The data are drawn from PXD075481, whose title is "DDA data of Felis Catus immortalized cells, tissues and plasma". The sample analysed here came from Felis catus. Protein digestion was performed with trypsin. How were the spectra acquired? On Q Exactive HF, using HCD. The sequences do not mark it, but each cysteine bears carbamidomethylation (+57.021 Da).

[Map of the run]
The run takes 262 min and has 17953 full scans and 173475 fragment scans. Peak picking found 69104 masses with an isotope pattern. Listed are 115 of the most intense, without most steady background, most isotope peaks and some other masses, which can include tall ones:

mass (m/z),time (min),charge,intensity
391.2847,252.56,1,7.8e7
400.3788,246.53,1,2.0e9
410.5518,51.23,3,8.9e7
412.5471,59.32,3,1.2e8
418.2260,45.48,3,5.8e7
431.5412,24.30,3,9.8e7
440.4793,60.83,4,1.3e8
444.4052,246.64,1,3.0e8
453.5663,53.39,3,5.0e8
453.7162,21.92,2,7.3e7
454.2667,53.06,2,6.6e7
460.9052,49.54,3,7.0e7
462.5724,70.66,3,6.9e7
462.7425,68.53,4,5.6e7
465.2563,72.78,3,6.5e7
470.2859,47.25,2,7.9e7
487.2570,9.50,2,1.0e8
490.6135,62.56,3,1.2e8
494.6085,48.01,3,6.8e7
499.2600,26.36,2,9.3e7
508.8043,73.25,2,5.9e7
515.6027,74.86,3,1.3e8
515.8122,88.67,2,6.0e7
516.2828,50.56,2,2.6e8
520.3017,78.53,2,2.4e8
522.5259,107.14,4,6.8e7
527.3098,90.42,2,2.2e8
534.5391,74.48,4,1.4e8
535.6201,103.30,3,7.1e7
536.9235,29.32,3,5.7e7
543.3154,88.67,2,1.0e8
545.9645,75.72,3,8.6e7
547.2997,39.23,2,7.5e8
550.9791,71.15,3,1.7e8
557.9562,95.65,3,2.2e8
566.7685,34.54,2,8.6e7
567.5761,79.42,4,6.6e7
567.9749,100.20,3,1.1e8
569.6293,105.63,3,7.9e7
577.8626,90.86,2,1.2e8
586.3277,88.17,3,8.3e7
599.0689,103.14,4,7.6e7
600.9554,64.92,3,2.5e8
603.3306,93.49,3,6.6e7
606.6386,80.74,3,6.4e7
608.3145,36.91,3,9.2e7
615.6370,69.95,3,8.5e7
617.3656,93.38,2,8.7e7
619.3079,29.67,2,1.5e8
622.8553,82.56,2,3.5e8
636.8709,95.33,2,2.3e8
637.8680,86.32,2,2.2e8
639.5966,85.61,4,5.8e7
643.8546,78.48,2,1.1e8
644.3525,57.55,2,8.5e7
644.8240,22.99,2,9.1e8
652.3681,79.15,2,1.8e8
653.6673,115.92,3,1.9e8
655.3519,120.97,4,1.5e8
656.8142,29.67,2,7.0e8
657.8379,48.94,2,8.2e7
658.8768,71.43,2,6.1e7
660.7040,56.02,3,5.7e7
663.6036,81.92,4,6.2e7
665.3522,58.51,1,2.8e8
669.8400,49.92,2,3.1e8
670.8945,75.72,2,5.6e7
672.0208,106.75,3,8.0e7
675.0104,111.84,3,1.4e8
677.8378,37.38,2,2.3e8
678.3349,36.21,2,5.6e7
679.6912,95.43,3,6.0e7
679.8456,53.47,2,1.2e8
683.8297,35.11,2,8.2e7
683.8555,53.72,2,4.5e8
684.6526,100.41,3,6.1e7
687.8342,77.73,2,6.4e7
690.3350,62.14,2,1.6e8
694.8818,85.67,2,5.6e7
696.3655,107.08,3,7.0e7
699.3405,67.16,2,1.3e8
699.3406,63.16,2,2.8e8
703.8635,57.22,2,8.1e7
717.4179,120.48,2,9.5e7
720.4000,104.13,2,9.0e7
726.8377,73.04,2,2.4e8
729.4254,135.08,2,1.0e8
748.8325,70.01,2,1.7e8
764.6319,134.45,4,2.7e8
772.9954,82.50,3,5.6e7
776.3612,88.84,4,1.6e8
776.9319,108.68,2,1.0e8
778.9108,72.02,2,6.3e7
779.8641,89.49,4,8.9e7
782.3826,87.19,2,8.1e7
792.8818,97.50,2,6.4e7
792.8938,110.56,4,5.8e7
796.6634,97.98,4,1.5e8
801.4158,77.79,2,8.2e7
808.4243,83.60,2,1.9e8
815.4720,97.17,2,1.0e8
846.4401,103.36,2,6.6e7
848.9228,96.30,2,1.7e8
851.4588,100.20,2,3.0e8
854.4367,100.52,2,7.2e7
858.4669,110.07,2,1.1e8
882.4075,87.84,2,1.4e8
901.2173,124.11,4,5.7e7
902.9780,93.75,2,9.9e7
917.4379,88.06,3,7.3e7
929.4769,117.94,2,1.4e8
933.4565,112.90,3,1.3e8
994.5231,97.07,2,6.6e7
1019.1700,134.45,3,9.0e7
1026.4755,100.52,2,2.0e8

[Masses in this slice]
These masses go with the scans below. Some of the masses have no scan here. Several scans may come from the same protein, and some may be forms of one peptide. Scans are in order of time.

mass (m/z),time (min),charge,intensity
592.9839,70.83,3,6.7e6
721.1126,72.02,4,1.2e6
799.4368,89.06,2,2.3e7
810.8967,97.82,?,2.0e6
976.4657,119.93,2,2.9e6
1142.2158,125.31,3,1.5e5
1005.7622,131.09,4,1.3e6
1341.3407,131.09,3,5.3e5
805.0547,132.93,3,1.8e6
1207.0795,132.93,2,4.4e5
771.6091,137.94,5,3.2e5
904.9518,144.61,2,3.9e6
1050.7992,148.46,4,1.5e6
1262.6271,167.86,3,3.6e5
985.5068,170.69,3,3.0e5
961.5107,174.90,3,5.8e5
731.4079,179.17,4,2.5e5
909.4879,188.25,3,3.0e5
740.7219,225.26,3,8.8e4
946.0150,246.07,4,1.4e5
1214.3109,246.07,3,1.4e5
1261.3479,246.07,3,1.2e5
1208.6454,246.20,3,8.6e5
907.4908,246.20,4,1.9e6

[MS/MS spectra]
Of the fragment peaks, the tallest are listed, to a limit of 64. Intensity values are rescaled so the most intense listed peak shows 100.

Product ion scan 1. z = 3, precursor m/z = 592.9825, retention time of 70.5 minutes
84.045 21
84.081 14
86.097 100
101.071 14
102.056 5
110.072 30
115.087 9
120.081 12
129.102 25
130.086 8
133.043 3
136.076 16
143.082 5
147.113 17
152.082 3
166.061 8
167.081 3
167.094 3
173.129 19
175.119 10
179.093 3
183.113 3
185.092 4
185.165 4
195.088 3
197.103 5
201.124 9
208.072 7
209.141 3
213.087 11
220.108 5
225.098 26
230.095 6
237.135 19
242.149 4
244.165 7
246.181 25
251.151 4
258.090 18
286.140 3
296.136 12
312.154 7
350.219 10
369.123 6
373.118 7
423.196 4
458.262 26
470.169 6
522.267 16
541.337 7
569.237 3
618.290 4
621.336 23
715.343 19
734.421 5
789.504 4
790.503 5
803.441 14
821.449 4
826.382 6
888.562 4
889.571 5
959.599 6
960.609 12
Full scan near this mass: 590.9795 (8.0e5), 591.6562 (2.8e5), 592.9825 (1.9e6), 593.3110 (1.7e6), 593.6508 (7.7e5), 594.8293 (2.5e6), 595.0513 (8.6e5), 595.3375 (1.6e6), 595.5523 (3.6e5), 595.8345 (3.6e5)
Best candidate: VHLGDVISIQPCPDVK (confidence 0.99)
Protein: Transitional endoplasmic reticulum ATPase (VCP, A0ABI7XMA1)
What each peak is: 84.045 -> imm Q-NH3, 84.081 -> imm K-NH3, 86.097 -> imm L/I, 101.071 -> imm Q, 110.072 -> imm H, 129.102 -> y1-H2O, 130.086 -> y1-NH3, 133.043 -> imm C(cam), 147.113 -> y1, 173.129 -> int(IS-CO), 183.113 -> int(IS-H2O), 185.092 -> int(PD-CO), 201.124 -> int(IS), 209.141 -> a2, 213.087 -> int(PD), 230.095 -> int(PC-CO), 237.135 -> b2, 242.149 -> int(IQ), 246.181 -> y2, 251.151 -> int(HL), 258.090 -> int(PC), 286.140 -> int(LGD), 312.154 -> int(PDV), 350.219 -> b3, 373.118 -> int(CPD), 423.196 -> int(HLGD), 458.262 -> y4, 470.169 -> int(PCPD), 522.267 -> b5, 569.237 -> int(PCPDV), 618.290 -> y5, 621.336 -> b6, 715.343 -> y6, 734.421 -> b7, 803.441 -> b8-H2O, 821.449 -> b8, 826.382 -> y7-NH3
Probable co-eluting peptide: SHAVFQIILR (2+, m/z 592.36): 175.119 -> y1, 225.098 -> b2, 296.136 -> b3, 789.504 -> y6, 888.562 -> y7, 959.599 -> y8

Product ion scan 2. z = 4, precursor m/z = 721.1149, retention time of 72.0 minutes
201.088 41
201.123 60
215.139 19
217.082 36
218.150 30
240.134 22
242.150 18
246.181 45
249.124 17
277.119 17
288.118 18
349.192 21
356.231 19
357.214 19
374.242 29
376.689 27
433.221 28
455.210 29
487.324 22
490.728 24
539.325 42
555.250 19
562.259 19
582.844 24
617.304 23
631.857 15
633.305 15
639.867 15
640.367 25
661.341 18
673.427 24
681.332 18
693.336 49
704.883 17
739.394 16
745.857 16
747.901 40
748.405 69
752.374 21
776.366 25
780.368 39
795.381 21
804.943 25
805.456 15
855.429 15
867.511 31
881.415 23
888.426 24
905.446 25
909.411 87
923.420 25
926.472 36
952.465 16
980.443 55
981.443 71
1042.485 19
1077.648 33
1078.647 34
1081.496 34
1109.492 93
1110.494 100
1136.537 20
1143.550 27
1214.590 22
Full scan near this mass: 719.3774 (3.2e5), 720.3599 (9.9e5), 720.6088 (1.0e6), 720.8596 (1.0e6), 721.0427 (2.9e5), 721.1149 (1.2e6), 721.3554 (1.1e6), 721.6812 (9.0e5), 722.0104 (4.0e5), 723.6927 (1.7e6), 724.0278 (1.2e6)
Best candidate: none found

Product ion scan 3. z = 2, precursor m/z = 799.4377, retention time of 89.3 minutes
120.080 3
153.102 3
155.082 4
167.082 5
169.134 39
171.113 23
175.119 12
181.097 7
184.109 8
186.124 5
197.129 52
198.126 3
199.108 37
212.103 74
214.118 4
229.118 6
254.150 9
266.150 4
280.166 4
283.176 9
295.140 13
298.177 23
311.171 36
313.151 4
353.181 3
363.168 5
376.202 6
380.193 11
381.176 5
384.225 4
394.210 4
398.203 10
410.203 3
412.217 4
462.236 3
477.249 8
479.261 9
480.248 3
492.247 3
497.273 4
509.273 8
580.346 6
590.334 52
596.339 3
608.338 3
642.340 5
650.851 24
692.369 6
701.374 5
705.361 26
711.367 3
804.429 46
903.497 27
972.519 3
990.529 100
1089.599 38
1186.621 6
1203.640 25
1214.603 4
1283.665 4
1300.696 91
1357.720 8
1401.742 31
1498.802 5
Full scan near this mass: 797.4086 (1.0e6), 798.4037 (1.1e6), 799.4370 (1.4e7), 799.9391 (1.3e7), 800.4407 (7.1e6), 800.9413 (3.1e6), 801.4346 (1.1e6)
Best candidate: SPLNPVLADETGRVK selected as M+2 (confidence 0.30) or something unlisted (confidence 0.70)
Protein: Ethanolamine-phosphate phospho-lyase (ETNPPL, A0ABI7YYQ4), if the peptide is right
What each peak is: 167.082 -> b2-H2O, 280.166 -> b3-H2O, 298.177 -> b3, 384.225 -> a4, 394.210 -> b4-H2O, 412.217 -> b4, 492.247 -> b5-NH3, 509.273 -> b5, 580.346 -> a6, 590.334 -> b6-H2O, 608.338 -> b6, 804.429 -> y7

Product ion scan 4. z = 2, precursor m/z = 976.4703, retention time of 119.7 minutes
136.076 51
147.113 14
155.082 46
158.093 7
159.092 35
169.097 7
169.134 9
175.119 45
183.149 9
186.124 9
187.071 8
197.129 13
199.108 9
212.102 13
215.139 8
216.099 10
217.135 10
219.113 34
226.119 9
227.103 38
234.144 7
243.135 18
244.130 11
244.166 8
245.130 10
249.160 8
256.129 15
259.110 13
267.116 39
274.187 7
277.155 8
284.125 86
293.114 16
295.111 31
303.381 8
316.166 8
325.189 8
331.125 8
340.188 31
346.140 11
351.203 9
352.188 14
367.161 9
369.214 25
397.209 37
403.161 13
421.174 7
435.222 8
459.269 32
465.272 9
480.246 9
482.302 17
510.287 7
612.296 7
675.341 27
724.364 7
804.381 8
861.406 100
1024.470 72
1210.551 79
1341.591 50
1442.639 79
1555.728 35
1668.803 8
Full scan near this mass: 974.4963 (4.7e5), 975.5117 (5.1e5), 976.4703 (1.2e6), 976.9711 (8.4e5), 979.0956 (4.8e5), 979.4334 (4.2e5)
Best candidate: GPELLTMW[Oxidation]FGESEANVR (confidence 0.95)
Protein: Transitional endoplasmic reticulum ATPase (VCP, A0ABI7XMA1)
What each peak is: 155.082 -> b2, 158.093 -> y1-NH3, 159.092 -> imm W, 175.119 -> y1, 187.071 -> int(GE), 197.129 -> int(LT-H2O), 199.108 -> int(PE-CO), 215.139 -> int(LT), 227.103 -> int(PE), 243.135 -> int(EL), 256.129 -> a3, 274.187 -> y2, 284.125 -> b3, 340.188 -> int(PEL), 369.214 -> a4, 397.209 -> b4, 421.174 -> int(FGES), 459.269 -> y4, 510.287 -> b5, 675.341 -> y6, 724.364 -> b7-H2O, 804.381 -> y7, 861.406 -> y8, 1210.551 -> y10, 1341.591 -> y11, 1442.639 -> y12, 1555.728 -> y13, 1668.803 -> y14

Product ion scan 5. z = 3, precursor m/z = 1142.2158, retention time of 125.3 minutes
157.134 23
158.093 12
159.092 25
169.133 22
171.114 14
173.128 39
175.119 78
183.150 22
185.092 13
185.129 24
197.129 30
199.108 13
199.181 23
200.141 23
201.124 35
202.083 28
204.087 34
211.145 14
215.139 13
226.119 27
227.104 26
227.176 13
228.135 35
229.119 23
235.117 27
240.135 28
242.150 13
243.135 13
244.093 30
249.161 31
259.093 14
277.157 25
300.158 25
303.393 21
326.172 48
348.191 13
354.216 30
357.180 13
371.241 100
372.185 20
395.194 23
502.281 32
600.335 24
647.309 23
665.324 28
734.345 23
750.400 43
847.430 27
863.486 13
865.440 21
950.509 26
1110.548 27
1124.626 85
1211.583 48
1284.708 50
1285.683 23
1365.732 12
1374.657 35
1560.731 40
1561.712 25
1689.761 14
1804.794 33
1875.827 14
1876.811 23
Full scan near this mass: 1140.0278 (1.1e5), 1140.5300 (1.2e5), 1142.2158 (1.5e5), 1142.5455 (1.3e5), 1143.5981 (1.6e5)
Best candidate: STPHELSISISNVALADEGEYTCSIFTMPVR (confidence 0.99)
Protein: Ig-like domain-containing protein (CADM3, A0ABI7XJQ6)
What each peak is: 158.093 -> y1-NH3, 175.119 -> y1, 243.135 -> y4-NH3^2+, 300.158 -> int(LAD), 348.191 -> int(SIF), 354.216 -> y3-NH3, 371.241 -> y3, 502.281 -> y4, 647.309 -> b6-H2O, 665.324 -> b6, 734.345 -> b7-H2O, 750.400 -> y6, 847.430 -> b8-H2O, 863.486 -> y7, 865.440 -> b8, 950.509 -> y8, 1110.548 -> y9, 1211.583 -> y10, 1374.657 -> y11, 1560.731 -> y13, 1689.761 -> y14, 1804.794 -> y15, 1875.827 -> y16

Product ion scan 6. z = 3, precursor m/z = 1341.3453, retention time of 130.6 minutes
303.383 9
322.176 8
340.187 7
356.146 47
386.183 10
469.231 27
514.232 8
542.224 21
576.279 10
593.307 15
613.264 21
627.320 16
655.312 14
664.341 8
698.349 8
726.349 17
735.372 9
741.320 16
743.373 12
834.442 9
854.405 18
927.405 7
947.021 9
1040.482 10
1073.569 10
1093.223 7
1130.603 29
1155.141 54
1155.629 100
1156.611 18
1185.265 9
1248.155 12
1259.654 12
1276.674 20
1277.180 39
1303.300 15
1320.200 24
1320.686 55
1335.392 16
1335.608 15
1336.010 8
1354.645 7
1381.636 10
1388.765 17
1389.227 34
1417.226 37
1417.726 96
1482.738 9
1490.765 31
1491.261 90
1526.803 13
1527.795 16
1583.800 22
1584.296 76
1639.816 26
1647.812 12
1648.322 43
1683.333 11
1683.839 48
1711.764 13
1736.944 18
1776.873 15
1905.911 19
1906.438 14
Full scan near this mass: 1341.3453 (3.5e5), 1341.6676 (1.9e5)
Best candidate: LPEEWAQWFGHSGWPGYVRPLPAVEGPAAVAAPAYSR selected as M+2 (confidence 0.99)
Protein: Heat shock protein beta-1 (HSPB1, M3WWP2)
What each peak is: 322.176 -> b3-H2O, 340.187 -> b3, 356.146 -> int(PEE), 386.183 -> int(WAQ), 469.231 -> b4, 542.224 -> int(PEEW), 576.279 -> y5-NH3, 593.307 -> y5, 613.264 -> int(PEEWA), 655.312 -> b5, 664.341 -> y6, 698.349 -> a6, 726.349 -> b6, 735.372 -> y7, 741.320 -> int(PEEWAQ), 834.442 -> y8, 854.405 -> b7, 947.021 -> y19^2+, 1040.482 -> b8, 1073.569 -> y11, 1130.603 -> y12, 1155.141 -> y23^2+, 1248.155 -> y24^2+, 1259.654 -> y13, 1276.674 -> y25^2+, 1277.180 -> y25^2+ 13C, 1320.200 -> y26^2+, 1381.636 -> b11, 1417.226 -> y28^2+, 1417.726 -> y28^2+ 13C, 1490.765 -> y29^2+, 1491.261 -> y29^2+ 13C, 1526.803 -> y16, 1527.795 -> y16 13C, 1583.800 -> y30^2+, 1584.296 -> y30^2+ 13C, 1647.812 -> y31^2+, 1648.322 -> y31^2+ 13C, 1683.333 -> y32^2+, 1683.839 -> y32^2+ 13C, 1711.764 -> b14, 1736.944 -> y18

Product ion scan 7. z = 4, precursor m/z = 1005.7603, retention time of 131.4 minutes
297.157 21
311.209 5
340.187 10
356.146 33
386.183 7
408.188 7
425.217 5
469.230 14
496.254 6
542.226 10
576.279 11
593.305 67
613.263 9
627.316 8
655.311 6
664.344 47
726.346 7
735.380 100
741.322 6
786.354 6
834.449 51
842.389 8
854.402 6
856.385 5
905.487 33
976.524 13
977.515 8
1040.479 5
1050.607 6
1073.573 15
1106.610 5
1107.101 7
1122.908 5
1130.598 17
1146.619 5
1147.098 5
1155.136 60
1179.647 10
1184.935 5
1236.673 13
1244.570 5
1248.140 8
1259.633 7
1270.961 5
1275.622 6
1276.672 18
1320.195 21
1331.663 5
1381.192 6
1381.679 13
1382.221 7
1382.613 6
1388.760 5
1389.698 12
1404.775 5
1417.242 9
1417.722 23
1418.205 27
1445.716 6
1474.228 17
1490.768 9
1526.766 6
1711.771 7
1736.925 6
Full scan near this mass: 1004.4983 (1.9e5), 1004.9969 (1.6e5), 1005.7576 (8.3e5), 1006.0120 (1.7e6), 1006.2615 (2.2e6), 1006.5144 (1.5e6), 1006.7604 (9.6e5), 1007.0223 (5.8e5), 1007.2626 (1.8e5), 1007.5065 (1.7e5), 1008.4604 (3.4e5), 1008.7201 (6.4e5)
Best candidate: LPEEWAQWFGHSGWPGYVRPLPAVEGPAAVAAPAYSR (confidence 0.99)
Protein: Heat shock protein beta-1 (HSPB1, M3WWP2)
What each peak is: 297.157 -> y5^2+, 340.187 -> b3, 356.146 -> int(PEE), 386.183 -> int(WAQ), 408.188 -> y3-NH3, 425.217 -> y3, 469.230 -> b4, 496.254 -> y4, 542.226 -> int(PEEW), 576.279 -> y5-NH3, 593.305 -> y5, 613.263 -> int(PEEWA), 627.316 -> a5, 655.311 -> b5, 664.344 -> y6, 726.346 -> b6, 735.380 -> y7, 741.322 -> int(PEEWAQ), 834.449 -> y8, 854.402 -> b7, 856.385 -> b14^2+, 905.487 -> y9, 976.524 -> y10, 1040.479 -> b8, 1073.573 -> y11, 1106.610 -> y22^2+, 1130.598 -> y12, 1146.619 -> y23-NH3^2+, 1155.136 -> y23^2+, 1244.570 -> b10, 1259.633 -> y13, 1276.672 -> y25^2+, 1320.195 -> y26^2+, 1331.663 -> b23^2+, 1381.192 -> b24^2+, 1417.242 -> y28^2+, 1445.716 -> b25^2+, 1474.228 -> b26^2+, 1490.768 -> y29^2+, 1711.771 -> b14, 1736.925 -> y18

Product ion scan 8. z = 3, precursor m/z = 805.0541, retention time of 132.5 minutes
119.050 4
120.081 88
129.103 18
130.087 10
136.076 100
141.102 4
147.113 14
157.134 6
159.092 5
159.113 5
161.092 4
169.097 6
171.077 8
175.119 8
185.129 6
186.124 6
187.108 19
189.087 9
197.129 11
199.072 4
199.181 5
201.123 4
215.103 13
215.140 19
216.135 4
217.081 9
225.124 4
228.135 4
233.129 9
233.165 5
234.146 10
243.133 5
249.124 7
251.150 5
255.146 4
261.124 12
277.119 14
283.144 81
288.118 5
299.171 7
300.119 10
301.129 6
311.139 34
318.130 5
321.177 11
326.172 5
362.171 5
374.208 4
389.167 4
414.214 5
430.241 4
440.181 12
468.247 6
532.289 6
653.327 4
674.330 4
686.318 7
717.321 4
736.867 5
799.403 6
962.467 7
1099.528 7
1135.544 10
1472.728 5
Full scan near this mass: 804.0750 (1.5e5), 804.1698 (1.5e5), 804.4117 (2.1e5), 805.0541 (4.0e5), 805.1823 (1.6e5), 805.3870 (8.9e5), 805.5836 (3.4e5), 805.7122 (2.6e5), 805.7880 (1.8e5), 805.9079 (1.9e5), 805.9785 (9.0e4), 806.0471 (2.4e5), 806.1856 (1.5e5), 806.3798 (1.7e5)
Best candidate: YFEITSEAPYLHYLSMFSSK (confidence 0.99)
Protein: Coronin (CORO1A, A0ABI7ZW80)
What each peak is: 120.081 -> imm F, 129.103 -> y1-H2O, 130.087 -> y1-NH3, 136.076 -> imm Y, 141.102 -> int(AP-CO), 147.113 -> y1, 161.092 -> y3^2+, 169.097 -> int(AP), 171.077 -> int(TS-H2O), 189.087 -> int(TS), 197.129 -> int(IT-H2O), 199.072 -> int(SE-H2O), 201.123 -> int(LS), 215.140 -> int(IT), 216.135 -> y2-H2O, 217.081 -> int(SE), 225.124 -> int(EI-H2O), 233.129 -> int(PY-CO), 234.146 -> y2, 243.133 -> int(EI), 249.124 -> int(FE-CO), 251.150 -> int(LH), 261.124 -> int(PY), 277.119 -> int(FE), 283.144 -> a2, 288.118 -> int(SEA), 300.119 -> int(TSE-H2O), 301.129 -> int(HY), 311.139 -> b2, 318.130 -> int(TSE), 321.177 -> y3, 374.208 -> int(PYL), 389.167 -> int(TSEA), 414.214 -> int(YLH), 440.181 -> b3, 468.247 -> y4, 674.330 -> int(PYLHY), 686.318 -> y6, 736.867 -> y12^2+, 799.403 -> y7, 962.467 -> y8, 1099.528 -> y9, 1472.728 -> y12

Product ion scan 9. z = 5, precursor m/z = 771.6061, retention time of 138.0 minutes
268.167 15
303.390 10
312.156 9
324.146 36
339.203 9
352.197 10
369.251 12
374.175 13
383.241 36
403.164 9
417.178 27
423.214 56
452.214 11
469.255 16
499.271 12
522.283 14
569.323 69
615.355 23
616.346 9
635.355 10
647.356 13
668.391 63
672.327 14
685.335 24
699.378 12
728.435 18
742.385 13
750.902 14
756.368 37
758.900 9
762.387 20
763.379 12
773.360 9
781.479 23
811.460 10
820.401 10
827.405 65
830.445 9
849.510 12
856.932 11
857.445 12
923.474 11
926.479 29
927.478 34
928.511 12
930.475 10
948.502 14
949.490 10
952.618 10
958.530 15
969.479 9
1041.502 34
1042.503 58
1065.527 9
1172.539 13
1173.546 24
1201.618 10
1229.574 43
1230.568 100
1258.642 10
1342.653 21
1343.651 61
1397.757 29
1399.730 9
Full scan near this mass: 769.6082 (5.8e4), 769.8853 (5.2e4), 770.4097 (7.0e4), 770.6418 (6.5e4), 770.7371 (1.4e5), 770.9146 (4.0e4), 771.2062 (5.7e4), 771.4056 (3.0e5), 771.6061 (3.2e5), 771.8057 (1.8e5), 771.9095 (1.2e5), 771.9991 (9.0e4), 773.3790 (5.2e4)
Best candidate: KIEMLLTEWNKNPDMLFTIHPVDGTFLVWHVK selected as M+2 (confidence 0.80) or KIEMLLTEWNKN[Deamidated]PDMLFTIHPVDGTFLVWHVK selected as M+1 (confidence 0.10) or something unlisted (confidence 0.10)
Either deamidation, or the instrument picked a heavier isotope.
Protein: RAVE complex protein Rav1 C-terminal domain-containing protein (DMXL2, A0ABI7ZRS9)
What each peak is for the leading candidate: 312.156 -> int(PVD), 352.197 -> int(TIH), 374.175 -> int(IEM), 383.241 -> y3, 417.178 -> int(TEW), 423.214 -> int(VWH), 522.283 -> int(VWHV), 569.323 -> y4, 615.355 -> b5, 668.391 -> y5, 699.378 -> y12^2+, 728.435 -> b6, 742.385 -> b12-NH3^2+, 750.902 -> b12^2+, 758.900 -> y13-H2O^2+, 781.479 -> y6, 811.460 -> b7-H2O, 856.932 -> b14^2+, 948.502 -> y16^2+, 958.530 -> b8, 1201.618 -> y10, 1258.642 -> b10, 1397.757 -> y12

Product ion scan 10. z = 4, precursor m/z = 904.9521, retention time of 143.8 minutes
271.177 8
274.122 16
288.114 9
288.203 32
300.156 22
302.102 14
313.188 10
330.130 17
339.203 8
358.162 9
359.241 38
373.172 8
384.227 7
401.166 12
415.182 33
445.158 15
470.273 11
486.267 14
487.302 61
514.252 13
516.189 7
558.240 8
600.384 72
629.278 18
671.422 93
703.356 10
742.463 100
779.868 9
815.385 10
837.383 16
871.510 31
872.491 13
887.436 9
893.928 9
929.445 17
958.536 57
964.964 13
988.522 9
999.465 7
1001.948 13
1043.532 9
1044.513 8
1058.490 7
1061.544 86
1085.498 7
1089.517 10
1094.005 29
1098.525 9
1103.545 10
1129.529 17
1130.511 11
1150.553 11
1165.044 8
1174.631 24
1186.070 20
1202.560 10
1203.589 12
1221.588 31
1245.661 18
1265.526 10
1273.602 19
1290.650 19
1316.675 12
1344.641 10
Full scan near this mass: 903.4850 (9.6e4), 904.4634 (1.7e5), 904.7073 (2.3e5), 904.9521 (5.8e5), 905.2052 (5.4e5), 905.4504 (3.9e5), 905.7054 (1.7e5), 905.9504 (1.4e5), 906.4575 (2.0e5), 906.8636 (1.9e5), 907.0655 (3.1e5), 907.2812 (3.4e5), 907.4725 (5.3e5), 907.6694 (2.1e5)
Best candidate: DDVDLEQVANETHGHVGADLAALCSEAALQAIRK (confidence 0.90)
Protein: Transitional endoplasmic reticulum ATPase (VCP, A0ABI7XMA1)
What each peak is: 330.130 -> b3, 445.158 -> b4, 558.240 -> b5, 1001.948 -> b19^2+, 1058.490 -> b20^2+, 1085.498 -> b21-NH3^2+, 1094.005 -> b21^2+, 1129.529 -> b22^2+, 1186.070 -> b23^2+, 1316.675 -> y25^2+

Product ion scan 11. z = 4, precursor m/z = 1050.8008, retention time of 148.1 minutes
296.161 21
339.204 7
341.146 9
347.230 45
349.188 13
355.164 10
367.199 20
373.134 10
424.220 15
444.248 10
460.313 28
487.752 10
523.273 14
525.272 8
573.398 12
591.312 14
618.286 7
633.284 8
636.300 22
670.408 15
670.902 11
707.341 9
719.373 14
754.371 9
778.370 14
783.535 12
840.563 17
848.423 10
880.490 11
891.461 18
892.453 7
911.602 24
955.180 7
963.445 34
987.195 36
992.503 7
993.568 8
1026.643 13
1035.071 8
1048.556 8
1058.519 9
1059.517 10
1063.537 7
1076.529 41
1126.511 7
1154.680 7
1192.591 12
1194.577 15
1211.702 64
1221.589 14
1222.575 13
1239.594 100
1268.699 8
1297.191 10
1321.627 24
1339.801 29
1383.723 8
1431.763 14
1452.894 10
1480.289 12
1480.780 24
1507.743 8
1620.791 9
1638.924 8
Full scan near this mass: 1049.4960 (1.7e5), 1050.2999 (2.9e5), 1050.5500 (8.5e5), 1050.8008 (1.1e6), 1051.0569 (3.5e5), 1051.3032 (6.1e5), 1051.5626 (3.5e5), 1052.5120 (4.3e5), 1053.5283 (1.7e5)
Best candidate: KSDLFQEDLYPPTAGPDAALTAEEWLKGQDAGPLLISLK selected as M+2 (confidence 0.99)
Protein: Coronin (CORO1A, A0ABI7ZW80)
What each peak is: 296.161 -> b5^2+, 339.204 -> int(AGPL), 341.146 -> int(AGPD), 347.230 -> y3, 355.164 -> int(PDAA), 367.199 -> int(PPTA), 373.134 -> int(QED), 424.220 -> int(PPTAG), 444.248 -> b4, 460.313 -> y4, 573.398 -> y5, 591.312 -> b5, 670.408 -> y13^2+, 719.373 -> b6, 783.535 -> y7, 840.563 -> y8, 848.423 -> b7, 911.602 -> y9, 963.445 -> b8, 987.195 -> y29^3+, 1035.071 -> y19^2+, 1058.519 -> b9-H2O, 1059.517 -> b9-NH3, 1076.529 -> b9, 1154.680 -> y11, 1211.702 -> y12, 1221.589 -> b10-H2O, 1222.575 -> b10-NH3, 1239.594 -> b10, 1268.699 -> y24^2+, 1297.191 -> y25^2+, 1339.801 -> y13, 1431.763 -> y28^2+, 1452.894 -> y14, 1480.289 -> y29^2+, 1480.780 -> y29^2+ 13C

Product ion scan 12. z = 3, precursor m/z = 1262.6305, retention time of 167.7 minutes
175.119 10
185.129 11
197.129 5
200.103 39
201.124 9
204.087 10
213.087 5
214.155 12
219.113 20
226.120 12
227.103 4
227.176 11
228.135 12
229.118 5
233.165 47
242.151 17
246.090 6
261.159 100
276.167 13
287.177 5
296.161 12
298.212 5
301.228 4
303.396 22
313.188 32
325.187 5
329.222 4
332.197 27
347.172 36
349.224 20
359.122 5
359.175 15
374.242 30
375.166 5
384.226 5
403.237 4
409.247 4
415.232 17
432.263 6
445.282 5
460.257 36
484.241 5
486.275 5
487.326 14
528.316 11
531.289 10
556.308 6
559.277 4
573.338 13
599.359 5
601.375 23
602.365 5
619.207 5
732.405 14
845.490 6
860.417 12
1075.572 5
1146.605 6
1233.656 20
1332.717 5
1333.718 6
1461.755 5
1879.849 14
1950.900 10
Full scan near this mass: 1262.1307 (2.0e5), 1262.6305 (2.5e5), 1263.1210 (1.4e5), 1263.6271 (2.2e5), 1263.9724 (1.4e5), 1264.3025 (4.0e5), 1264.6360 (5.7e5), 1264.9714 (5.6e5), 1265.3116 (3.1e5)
Best candidate: ILGGVISAISEAAAQYNPEPPDMEVSATELMNILNK (confidence 0.90)
Protein: a variant or close relative of EF-hand domain-containing protein (PCYOX1, A0ABI7ZTT2)
What each peak is: 227.176 -> b2, 228.135 -> int(LGG), 261.159 -> y2, 359.175 -> int(LMN), 374.242 -> y3, 375.166 -> int(YNP), 487.326 -> y4, 601.375 -> y5, 732.405 -> y6, 845.490 -> y7, 1075.572 -> y9, 1146.605 -> y10, 1233.656 -> y11, 1332.717 -> y12, 1333.718 -> y12 13C, 1461.755 -> y13

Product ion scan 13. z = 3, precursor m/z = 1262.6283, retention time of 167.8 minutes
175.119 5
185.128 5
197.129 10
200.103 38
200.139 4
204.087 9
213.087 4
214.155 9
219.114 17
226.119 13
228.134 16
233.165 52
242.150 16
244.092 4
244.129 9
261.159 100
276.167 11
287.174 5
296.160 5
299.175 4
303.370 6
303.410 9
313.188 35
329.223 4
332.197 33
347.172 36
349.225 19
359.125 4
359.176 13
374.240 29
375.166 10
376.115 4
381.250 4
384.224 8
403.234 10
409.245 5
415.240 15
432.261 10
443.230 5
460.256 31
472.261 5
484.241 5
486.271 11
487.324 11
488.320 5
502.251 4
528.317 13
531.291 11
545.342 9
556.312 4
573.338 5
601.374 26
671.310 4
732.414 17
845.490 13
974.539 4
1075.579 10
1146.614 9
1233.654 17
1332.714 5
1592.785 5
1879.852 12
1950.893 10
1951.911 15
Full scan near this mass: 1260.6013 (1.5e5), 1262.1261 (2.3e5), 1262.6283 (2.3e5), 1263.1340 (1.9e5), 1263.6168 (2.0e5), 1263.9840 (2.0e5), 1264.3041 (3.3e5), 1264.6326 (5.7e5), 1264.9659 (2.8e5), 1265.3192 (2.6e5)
Same precursor as scan 12 and at about the same time. Shared peaks include scan 12's y4, y5, y6, y7, y9, y10, y11 and y12.
Best candidate: ILGGVISAISEAAAQYNPEPPDMEVSATELMNILNK (confidence 0.90)
Protein: a variant or close relative of EF-hand domain-containing protein (PCYOX1, A0ABI7ZTT2)
What each peak is: 228.134 -> int(LGG), 244.129 -> y2-NH3, 261.159 -> y2, 359.176 -> int(LMN), 374.240 -> y3, 375.166 -> int(YNP), 376.115 -> int(DME), 472.261 -> int(LMNI), 487.324 -> y4, 601.374 -> y5, 732.414 -> y6, 845.490 -> y7, 974.539 -> y8, 1075.579 -> y9, 1146.614 -> y10, 1233.654 -> y11, 1332.714 -> y12, 1592.785 -> y14

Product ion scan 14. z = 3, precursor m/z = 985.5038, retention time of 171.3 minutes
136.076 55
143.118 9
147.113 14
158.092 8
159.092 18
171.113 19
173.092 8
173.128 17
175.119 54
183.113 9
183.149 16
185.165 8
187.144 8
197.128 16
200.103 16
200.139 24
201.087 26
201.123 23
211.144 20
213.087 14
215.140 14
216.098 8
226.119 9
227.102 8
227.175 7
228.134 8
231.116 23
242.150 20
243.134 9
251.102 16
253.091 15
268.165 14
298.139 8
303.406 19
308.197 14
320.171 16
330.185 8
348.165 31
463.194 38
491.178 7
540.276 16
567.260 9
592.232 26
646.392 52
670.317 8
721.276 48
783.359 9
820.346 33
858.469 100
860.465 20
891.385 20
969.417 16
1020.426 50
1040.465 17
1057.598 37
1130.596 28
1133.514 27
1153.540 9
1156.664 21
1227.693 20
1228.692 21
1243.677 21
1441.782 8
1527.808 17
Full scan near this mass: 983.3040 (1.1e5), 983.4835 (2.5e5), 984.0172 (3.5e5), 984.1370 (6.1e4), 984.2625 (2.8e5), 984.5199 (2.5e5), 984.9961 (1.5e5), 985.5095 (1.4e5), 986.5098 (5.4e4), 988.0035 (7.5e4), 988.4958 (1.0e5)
Best candidate: DYTEIDSIPPLPLYALLAADQDTTYR (confidence 0.60) or something unlisted (confidence 0.40)
Protein: RAVE complex protein Rav1 C-terminal domain-containing protein (DMXL2, A0ABI7ZRS9), if the peptide is right
What each peak is: 136.076 -> imm Y, 158.092 -> y1-NH3, 175.119 -> y1, 251.102 -> a2, 320.171 -> y2-H2O, 491.178 -> b4-H2O, 540.276 -> y4, 783.359 -> y6, 969.417 -> y8, 1040.465 -> y9, 1153.540 -> y10

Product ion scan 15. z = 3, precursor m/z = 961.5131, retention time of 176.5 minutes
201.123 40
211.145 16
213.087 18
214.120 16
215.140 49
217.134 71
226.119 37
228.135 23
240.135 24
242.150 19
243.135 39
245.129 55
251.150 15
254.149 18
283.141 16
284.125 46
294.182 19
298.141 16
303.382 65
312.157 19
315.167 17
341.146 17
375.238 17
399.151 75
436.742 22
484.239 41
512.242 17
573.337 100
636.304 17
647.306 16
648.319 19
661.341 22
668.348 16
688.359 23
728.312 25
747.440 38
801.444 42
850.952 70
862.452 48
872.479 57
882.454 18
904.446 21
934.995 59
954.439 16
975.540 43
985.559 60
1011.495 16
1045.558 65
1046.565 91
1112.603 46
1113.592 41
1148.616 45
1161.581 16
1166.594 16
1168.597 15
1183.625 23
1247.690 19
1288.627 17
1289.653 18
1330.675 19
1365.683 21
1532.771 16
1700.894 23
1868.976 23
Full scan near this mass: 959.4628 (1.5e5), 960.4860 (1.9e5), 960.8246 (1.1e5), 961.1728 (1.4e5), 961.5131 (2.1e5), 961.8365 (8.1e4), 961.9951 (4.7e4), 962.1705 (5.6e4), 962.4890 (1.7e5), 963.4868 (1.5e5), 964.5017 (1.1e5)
Best candidate: no confident match

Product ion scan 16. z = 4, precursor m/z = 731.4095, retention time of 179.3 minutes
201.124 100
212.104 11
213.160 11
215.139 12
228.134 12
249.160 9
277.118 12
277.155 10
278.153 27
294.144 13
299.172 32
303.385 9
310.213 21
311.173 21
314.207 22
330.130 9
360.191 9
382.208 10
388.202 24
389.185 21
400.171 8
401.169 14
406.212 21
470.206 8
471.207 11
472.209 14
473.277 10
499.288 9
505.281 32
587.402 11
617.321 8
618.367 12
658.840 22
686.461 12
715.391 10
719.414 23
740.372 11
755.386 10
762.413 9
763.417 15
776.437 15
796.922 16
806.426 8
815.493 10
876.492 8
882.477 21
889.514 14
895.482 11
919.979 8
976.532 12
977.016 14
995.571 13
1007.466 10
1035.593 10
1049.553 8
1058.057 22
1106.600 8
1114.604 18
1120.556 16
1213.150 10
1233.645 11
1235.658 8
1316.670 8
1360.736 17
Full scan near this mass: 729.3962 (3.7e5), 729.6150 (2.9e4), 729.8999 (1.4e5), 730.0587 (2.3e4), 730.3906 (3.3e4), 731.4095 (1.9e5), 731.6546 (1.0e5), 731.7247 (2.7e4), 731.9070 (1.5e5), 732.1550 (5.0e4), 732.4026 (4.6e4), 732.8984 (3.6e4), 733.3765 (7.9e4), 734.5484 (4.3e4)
Best candidate: TVIANPVLYLNNHIHDILYTIVQMK (confidence 0.99)
Protein: RAVE complex protein Rav1 C-terminal domain-containing protein (DMXL2, A0ABI7ZRS9)
What each peak is: 201.124 -> b2, 212.104 -> int(NP), 213.160 -> int(VI), 215.139 -> int(TI), 228.134 -> int(LN), 249.160 -> int(LY-CO), 277.155 -> int(LY), 278.153 -> y2, 299.172 -> int(IAN), 310.213 -> int(PVL), 311.173 -> int(NPV), 314.207 -> b3, 382.208 -> int(ANPV), 388.202 -> y3-H2O, 389.185 -> y3-NH3, 406.212 -> y3, 473.277 -> int(PVLY), 499.288 -> b5, 505.281 -> y4, 618.367 -> y5, 719.414 -> y6, 776.437 -> y19^3+, 882.477 -> y7, 919.979 -> y15^2+, 976.532 -> y16^2+, 995.571 -> y8, 1049.553 -> y17-NH3^2+, 1058.057 -> y17^2+, 1114.604 -> y18^2+, 1360.736 -> y11

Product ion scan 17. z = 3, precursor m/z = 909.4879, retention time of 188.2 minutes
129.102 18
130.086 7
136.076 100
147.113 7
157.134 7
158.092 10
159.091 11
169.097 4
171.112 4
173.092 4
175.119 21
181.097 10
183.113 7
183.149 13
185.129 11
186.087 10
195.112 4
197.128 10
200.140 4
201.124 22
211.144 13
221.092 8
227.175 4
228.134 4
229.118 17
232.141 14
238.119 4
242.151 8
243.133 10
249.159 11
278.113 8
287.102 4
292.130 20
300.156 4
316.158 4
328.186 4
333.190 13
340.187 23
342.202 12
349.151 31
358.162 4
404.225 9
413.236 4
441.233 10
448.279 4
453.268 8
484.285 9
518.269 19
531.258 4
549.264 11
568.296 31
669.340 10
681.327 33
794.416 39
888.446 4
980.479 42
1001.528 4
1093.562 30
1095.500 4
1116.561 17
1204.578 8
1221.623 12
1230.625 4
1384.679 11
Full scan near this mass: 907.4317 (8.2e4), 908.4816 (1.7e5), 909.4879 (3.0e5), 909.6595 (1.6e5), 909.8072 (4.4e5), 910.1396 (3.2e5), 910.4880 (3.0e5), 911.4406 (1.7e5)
Best candidate: YGQVTPLEIDILYQLADLYNATGR (confidence 0.99)
Protein: EF-hand domain-containing protein (SLC25A12, A0ABI7Z8B5)
What each peak is: 136.076 -> imm Y, 157.134 -> int(LA-CO), 158.092 -> y1-NH3, 173.092 -> int(AT), 175.119 -> y1, 183.113 -> int(VT-H2O), 183.149 -> int(PL-CO), 185.129 -> int(LA), 186.087 -> int(GQ), 200.140 -> int(QV-CO), 201.124 -> int(VT), 211.144 -> int(PL), 221.092 -> b2, 227.175 -> int(IL), 228.134 -> int(QV), 229.118 -> int(ID), 232.141 -> y2, 242.151 -> int(QL), 243.133 -> int(LE), 278.113 -> int(YN), 292.130 -> int(YQ), 300.156 -> int(LAD), 316.158 -> y3-NH3, 333.190 -> y3, 340.187 -> int(PLE), 342.202 -> int(IDI), 349.151 -> b3, 358.162 -> int(EID), 404.225 -> y4, 413.236 -> int(LADL), 441.233 -> int(TPLE), 453.268 -> int(PLEI), 518.269 -> y5, 531.258 -> b5-H2O, 549.264 -> b5, 568.296 -> int(PLEID), 681.327 -> y6, 794.416 -> y7, 888.446 -> b8, 980.479 -> y9, 1001.528 -> b9, 1093.562 -> y10, 1116.561 -> b10, 1221.623 -> y11, 1384.679 -> y12

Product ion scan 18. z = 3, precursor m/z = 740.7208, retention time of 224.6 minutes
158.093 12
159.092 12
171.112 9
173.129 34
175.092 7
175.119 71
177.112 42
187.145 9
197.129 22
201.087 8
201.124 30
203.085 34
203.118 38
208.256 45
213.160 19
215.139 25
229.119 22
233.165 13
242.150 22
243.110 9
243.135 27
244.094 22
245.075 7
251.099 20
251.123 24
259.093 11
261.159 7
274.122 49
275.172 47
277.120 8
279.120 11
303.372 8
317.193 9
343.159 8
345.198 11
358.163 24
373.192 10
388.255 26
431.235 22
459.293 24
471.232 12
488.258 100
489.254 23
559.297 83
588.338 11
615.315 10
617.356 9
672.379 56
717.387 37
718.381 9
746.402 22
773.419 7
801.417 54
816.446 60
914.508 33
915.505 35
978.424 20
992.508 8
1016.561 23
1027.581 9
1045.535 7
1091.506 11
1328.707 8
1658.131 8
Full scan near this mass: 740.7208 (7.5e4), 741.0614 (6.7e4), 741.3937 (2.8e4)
Best candidate: FMVDQLDEILTVVEEAIGAK (confidence 0.99)
Protein: Ethanolamine-phosphate phospho-lyase (ETNPPL, A0ABI7YYQ4)
What each peak is: 201.124 -> y2-NH3, 242.150 -> int(AIG), 251.123 -> a2, 275.172 -> y3, 279.120 -> b2, 343.159 -> int(VDQ), 358.163 -> int(LDE), 388.255 -> y4, 459.293 -> y5, 588.338 -> y6, 717.387 -> y7, 816.446 -> y8, 915.505 -> y9, 978.424 -> b8, 1016.561 -> y10, 1091.506 -> b9

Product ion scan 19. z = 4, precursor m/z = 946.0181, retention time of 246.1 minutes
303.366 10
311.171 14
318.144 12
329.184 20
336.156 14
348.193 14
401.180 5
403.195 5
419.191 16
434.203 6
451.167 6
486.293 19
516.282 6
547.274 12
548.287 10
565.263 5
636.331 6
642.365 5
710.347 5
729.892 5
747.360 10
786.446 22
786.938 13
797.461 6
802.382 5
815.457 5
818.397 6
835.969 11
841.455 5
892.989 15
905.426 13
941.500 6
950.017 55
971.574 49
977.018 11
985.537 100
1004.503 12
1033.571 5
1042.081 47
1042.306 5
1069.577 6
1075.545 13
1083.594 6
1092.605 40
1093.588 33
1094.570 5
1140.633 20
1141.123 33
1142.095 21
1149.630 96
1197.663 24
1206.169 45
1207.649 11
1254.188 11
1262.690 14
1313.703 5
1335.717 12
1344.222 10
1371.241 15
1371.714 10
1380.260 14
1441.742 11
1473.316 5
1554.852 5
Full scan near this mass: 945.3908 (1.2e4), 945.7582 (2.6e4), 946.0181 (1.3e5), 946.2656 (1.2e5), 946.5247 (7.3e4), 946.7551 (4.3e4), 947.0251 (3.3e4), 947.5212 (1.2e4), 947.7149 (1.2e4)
Best candidate: AYTTQSLASVAYLINTLANNVLQMLDIQASQLRR selected as M+1 (confidence 0.90)
Protein: Abl interactor 2 (ABI2, A0ABI8A588)
What each peak is: 311.171 -> int(QSL-H2O), 318.144 -> b3-H2O, 329.184 -> int(QSL), 336.156 -> b3, 348.193 -> int(AYL), 419.191 -> b4-H2O, 486.293 -> y8^2+, 565.263 -> b5, 642.365 -> y5-NH3, 729.892 -> y12^2+, 747.360 -> b7-H2O, 786.446 -> y13^2+, 818.397 -> b8-H2O, 835.969 -> y14^2+, 841.455 -> y7-NH3, 892.989 -> y15^2+, 905.426 -> b9-H2O, 941.500 -> p-NH3^4+, 950.017 -> y16^2+, 971.574 -> y8, 977.018 -> y17-NH3^2+, 985.537 -> y17^2+, 1004.503 -> b10-H2O, 1033.571 -> y18-NH3^2+, 1042.081 -> y18^2+, 1069.577 -> y9-NH3, 1075.545 -> b11-H2O, 1083.594 -> y19-H2O^2+, 1092.605 -> y19^2+, 1140.633 -> y20-H2O^2+, 1141.123 -> y20-NH3^2+, 1149.630 -> y20^2+, 1197.663 -> y21-NH3^2+, 1206.169 -> y21^2+, 1254.188 -> y22-NH3^2+, 1262.690 -> y22^2+, 1313.703 -> y11-NH3, 1335.717 -> y23-NH3^2+, 1344.222 -> y23^2+, 1371.241 -> y24-NH3^2+, 1441.742 -> y12-NH3, 1554.852 -> y13-NH3

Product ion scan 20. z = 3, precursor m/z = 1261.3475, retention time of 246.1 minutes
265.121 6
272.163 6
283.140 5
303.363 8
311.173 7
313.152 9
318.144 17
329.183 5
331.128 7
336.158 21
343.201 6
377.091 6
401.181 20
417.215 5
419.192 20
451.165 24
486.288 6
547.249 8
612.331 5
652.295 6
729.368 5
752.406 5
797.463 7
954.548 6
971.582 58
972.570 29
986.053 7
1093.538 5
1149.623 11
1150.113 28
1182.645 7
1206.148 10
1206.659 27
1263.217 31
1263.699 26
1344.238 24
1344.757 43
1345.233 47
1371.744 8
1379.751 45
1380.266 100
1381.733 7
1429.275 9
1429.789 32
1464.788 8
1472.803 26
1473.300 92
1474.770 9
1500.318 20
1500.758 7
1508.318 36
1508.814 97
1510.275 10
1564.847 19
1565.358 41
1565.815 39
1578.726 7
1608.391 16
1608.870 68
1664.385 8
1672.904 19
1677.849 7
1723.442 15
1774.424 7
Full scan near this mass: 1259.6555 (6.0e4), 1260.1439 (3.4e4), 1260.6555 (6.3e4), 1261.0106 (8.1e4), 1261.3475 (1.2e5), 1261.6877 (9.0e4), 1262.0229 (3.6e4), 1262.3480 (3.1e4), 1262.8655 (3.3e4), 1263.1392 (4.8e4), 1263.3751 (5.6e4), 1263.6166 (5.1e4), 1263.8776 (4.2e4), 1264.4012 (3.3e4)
Best candidate: AYTTQSLASVAYLINTLANN[Deamidated]VLQMLDIQASQLRR selected as M+1 (confidence 0.30) or AYTTQSLASVAYLINTLAN[Deamidated]NVLQMLDIQASQLRR selected as M+1 (confidence 0.25) or AYTTQSLASVAYLIN[Deamidated]TLANNVLQMLDIQASQLRR selected as M+1 (confidence 0.20) or AYTTQSLASVAYLINTLANNVLQ[Deamidated]MLDIQASQLRR selected as M+1 (confidence 0.10)
Protein: Abl interactor 2 (ABI2, A0ABI8A588)
What each peak is for the leading candidate: 265.121 -> int(YT), 272.163 -> int(SLA), 311.173 -> int(QSL-H2O), 318.144 -> b3-H2O, 329.183 -> int(QSL), 336.158 -> b3, 419.192 -> b4-H2O, 486.288 -> y8^2+, 547.249 -> b5-H2O, 652.295 -> b6, 954.548 -> y8-NH3, 971.582 -> y8, 1093.538 -> b11, 1150.113 -> y20^2+, 1182.645 -> y10-NH3, 1206.659 -> y21^2+, 1263.217 -> y22^2+, 1371.744 -> y24-NH3^2+, 1380.266 -> y24^2+, 1429.789 -> y25^2+, 1464.788 -> b14-H2O, 1473.300 -> y26^2+, 1500.318 -> y27-NH3^2+, 1508.814 -> y27^2+, 1565.358 -> y28^2+, 1608.870 -> y29^2+, 1664.385 -> y30-NH3^2+, 1672.904 -> y30^2+, 1723.442 -> y31^2+

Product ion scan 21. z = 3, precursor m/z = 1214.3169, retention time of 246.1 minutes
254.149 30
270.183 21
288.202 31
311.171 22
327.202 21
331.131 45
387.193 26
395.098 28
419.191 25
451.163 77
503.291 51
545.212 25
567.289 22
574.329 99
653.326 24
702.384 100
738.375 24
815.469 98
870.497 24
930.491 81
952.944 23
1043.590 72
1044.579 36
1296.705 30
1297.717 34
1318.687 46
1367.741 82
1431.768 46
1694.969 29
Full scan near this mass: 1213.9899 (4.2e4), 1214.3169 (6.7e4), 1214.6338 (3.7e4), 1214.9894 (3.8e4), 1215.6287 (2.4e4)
Best candidate: AYTTQSLASVAYLINTLANNVLQM[Oxidation]LDIQASQLR selected as M+1 (confidence 0.65) or AYTTQSLASVAYLIN[Deamidated]TLANNVLQM[Oxidation]LDIQASQLR (confidence 0.10) or AYTTQSLASVAYLINTLANN[Deamidated]VLQM[Oxidation]LDIQASQLR (confidence 0.05) or AYTTQSLASVAYLINTLAN[Deamidated]NVLQM[Oxidation]LDIQASQLR (confidence 0.05) or something unlisted (confidence 0.15)
Either deamidation, or the instrument picked a heavier isotope.
Protein: Abl interactor 2 (ABI2, A0ABI8A588)
What each peak is for the leading candidate: 288.202 -> y2, 327.202 -> int(NVL), 419.191 -> b4-H2O, 503.291 -> y4, 574.329 -> y5, 702.384 -> y6, 815.469 -> y7, 930.491 -> y8, 1043.590 -> y9, 1318.687 -> y11, 1431.768 -> y12

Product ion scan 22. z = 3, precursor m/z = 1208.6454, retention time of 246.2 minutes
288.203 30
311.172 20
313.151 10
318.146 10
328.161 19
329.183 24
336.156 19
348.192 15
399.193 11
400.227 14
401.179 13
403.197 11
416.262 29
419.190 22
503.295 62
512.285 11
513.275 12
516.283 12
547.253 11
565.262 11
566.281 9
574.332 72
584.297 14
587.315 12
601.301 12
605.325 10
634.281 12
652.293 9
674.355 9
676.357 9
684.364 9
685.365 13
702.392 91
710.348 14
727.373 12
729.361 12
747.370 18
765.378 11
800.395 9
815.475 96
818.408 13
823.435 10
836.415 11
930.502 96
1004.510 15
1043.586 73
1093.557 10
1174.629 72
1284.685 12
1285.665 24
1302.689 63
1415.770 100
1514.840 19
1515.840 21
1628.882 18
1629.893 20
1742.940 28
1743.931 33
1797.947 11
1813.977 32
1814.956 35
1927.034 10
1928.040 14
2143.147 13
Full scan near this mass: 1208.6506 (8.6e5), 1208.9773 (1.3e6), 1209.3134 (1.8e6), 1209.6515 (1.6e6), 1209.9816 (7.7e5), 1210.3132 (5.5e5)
Best candidate: AYTTQSLASVAYLINTLANNVLQMLDIQASQLR (confidence 0.99)
Protein: Abl interactor 2 (ABI2, A0ABI8A588)
What each peak is: 288.203 -> y2, 311.172 -> int(QSL-H2O), 318.146 -> b3-H2O, 328.161 -> int(NNV), 329.183 -> int(QSL), 336.156 -> b3, 348.192 -> int(AYL), 416.262 -> y3, 419.190 -> b4-H2O, 503.295 -> y4, 547.253 -> b5-H2O, 565.262 -> b5, 574.332 -> y5, 634.281 -> b6-H2O, 652.293 -> b6, 685.365 -> y6-NH3, 702.392 -> y6, 747.370 -> b7-H2O, 765.378 -> b7, 815.475 -> y7, 818.408 -> b8-H2O, 836.415 -> b8, 930.502 -> y8, 1004.510 -> b10-H2O, 1043.586 -> y9, 1093.557 -> b11, 1174.629 -> y10, 1284.685 -> y11-H2O, 1285.665 -> y11-NH3, 1302.689 -> y11, 1415.770 -> y12, 1514.840 -> y13, 1515.840 -> y13 13C, 1628.882 -> y14, 1629.893 -> y14 13C, 1742.940 -> y15, 1743.931 -> y15 13C, 1813.977 -> y16, 1927.034 -> y17, 1928.040 -> y17 13C

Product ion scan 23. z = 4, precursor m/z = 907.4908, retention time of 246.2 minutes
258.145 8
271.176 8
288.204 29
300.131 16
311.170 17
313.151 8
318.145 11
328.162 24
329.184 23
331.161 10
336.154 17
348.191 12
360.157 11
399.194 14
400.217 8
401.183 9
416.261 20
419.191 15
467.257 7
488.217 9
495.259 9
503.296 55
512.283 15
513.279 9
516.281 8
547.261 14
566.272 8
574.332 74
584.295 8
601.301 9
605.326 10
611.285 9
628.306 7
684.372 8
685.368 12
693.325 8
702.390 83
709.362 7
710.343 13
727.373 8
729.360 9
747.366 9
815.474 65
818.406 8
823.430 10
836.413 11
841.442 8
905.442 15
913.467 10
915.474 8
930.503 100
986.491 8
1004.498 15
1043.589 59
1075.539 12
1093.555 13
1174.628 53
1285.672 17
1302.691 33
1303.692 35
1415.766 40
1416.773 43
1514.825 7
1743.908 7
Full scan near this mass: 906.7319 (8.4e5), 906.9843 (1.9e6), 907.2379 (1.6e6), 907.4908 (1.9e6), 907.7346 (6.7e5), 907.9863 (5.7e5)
Best candidate: AYTTQSLASVAYLINTLANNVLQMLDIQASQLR selected as M+3 (confidence 0.50) or AYTTQSLASVAYLINTLAN[Deamidated]NVLQMLDIQASQLR selected as M+2 (confidence 0.20) or AYTTQSLASVAYLINTLANN[Deamidated]VLQMLDIQASQLR selected as M+2 (confidence 0.10) or AYTTQSLASVAYLIN[Deamidated]TLANNVLQMLDIQASQLR selected as M+2 (confidence 0.05)
Either deamidation, or the instrument picked a heavier isotope.
Protein: Abl interactor 2 (ABI2, A0ABI8A588)
What each peak is for the leading candidate: 258.145 -> int(ASV), 271.176 -> y2-NH3, 288.204 -> y2, 300.131 -> int(ANN), 311.170 -> int(QSL-H2O), 313.151 -> int(TTQ-H2O), 318.145 -> b3-H2O, 328.162 -> int(NNV), 329.184 -> int(QSL), 331.161 -> int(TTQ), 336.154 -> b3, 348.191 -> int(AYL), 360.157 -> int(MLD), 400.217 -> int(QSLA), 416.261 -> y3, 419.191 -> b4-H2O, 488.217 -> int(QMLD), 503.296 -> y4, 574.332 -> y5, 684.372 -> y6-H2O, 685.368 -> y6-NH3, 702.390 -> y6, 747.366 -> b7-H2O, 815.474 -> y7, 818.406 -> b8-H2O, 836.413 -> b8, 905.442 -> b9-H2O, 913.467 -> y8-NH3, 930.503 -> y8, 1004.498 -> b10-H2O, 1043.589 -> y9, 1075.539 -> b11-H2O, 1093.555 -> b11, 1174.628 -> y10, 1285.672 -> y11-NH3, 1302.691 -> y11, 1303.692 -> y11 13C, 1415.766 -> y12, 1416.773 -> y12 13C, 1514.825 -> y13

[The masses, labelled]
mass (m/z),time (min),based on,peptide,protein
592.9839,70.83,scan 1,VHLGDVISIQPCPDVK,VCP
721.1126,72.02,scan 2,unknown,-
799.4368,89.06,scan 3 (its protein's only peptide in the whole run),SPLNPVLADETGRVK selected as M+2 (only a guess),"ETNPPL, if the peptide is right (rests on one peptide)"
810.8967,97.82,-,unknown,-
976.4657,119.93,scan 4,GPELLTMW[Oxidation]FGESEANVR,VCP
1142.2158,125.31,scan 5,STPHELSISISNVALADEGEYTCSIFTMPVR,CADM3
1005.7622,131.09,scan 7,LPEEWAQWFGHSGWPGYVRPLPAVEGPAAVAAPAYSR,HSPB1
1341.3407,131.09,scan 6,LPEEWAQWFGHSGWPGYVRPLPAVEGPAAVAAPAYSR selected as M+2,HSPB1
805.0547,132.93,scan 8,YFEITSEAPYLHYLSMFSSK,CORO1A
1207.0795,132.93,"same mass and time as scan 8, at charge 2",YFEITSEAPYLHYLSMFSSK,CORO1A
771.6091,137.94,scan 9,KIEMLLTEWNKNPDMLFTIHPVDGTFLVWHVK selected as M+2 (uncertain),DMXL2
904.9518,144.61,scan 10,DDVDLEQVANETHGHVGADLAALCSEAALQAIRK,VCP
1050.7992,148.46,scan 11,KSDLFQEDLYPPTAGPDAALTAEEWLKGQDAGPLLISLK selected as M+2,CORO1A
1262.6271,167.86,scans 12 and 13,ILGGVISAISEAAAQYNPEPPDMEVSATELMNILNK,a variant or close relative of PCYOX1
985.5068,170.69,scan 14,DYTEIDSIPPLPLYALLAADQDTTYR (uncertain),"DMXL2, if the peptide is right"
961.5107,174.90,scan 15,unknown,-
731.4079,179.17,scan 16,TVIANPVLYLNNHIHDILYTIVQMK,DMXL2
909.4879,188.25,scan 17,YGQVTPLEIDILYQLADLYNATGR,SLC25A12
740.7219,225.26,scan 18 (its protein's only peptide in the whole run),FMVDQLDEILTVVEEAIGAK,ETNPPL (rests on one peptide)
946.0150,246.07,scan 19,AYTTQSLASVAYLINTLANNVLQMLDIQASQLRR selected as M+1,ABI2
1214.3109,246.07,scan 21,AYTTQSLASVAYLINTLANNVLQM[Oxidation]LDIQASQLR selected as M+1 (uncertain),ABI2
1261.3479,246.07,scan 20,AYTTQSLASVAYLINTLANN[Deamidated]VLQMLDIQASQLRR selected as M+1 (uncertain),ABI2
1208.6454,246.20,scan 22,AYTTQSLASVAYLINTLANNVLQMLDIQASQLR,ABI2
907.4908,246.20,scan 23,AYTTQSLASVAYLINTLANNVLQMLDIQASQLR selected as M+3 (uncertain),ABI2

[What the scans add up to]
- Scans 1, 4 and 10: 3 peptides of Transitional endoplasmic reticulum ATPase (VCP, A0ABI7XMA1). These scans cover residues 94-109, 392-425 and 544-560 of its 747 residues.
- Scans 8 and 11: 2 peptides of Coronin (CORO1A, A0ABI7ZW80). These scans cover residues 307-326 and 368-406 of its 474 residues.
- Scans 9 and 16: 2 peptides of RAVE complex protein Rav1 C-terminal domain-containing protein (DMXL2, A0ABI7ZRS9). These scans cover residues 494-525 and 2215-2239 of its 3057 residues. Scan 14 may belong here too.
- Scans 19, 20, 21, 22 and 23: 2 peptides of Abl interactor 2 (ABI2, A0ABI8A588). These scans cover residues 52-85 of its 544 residues.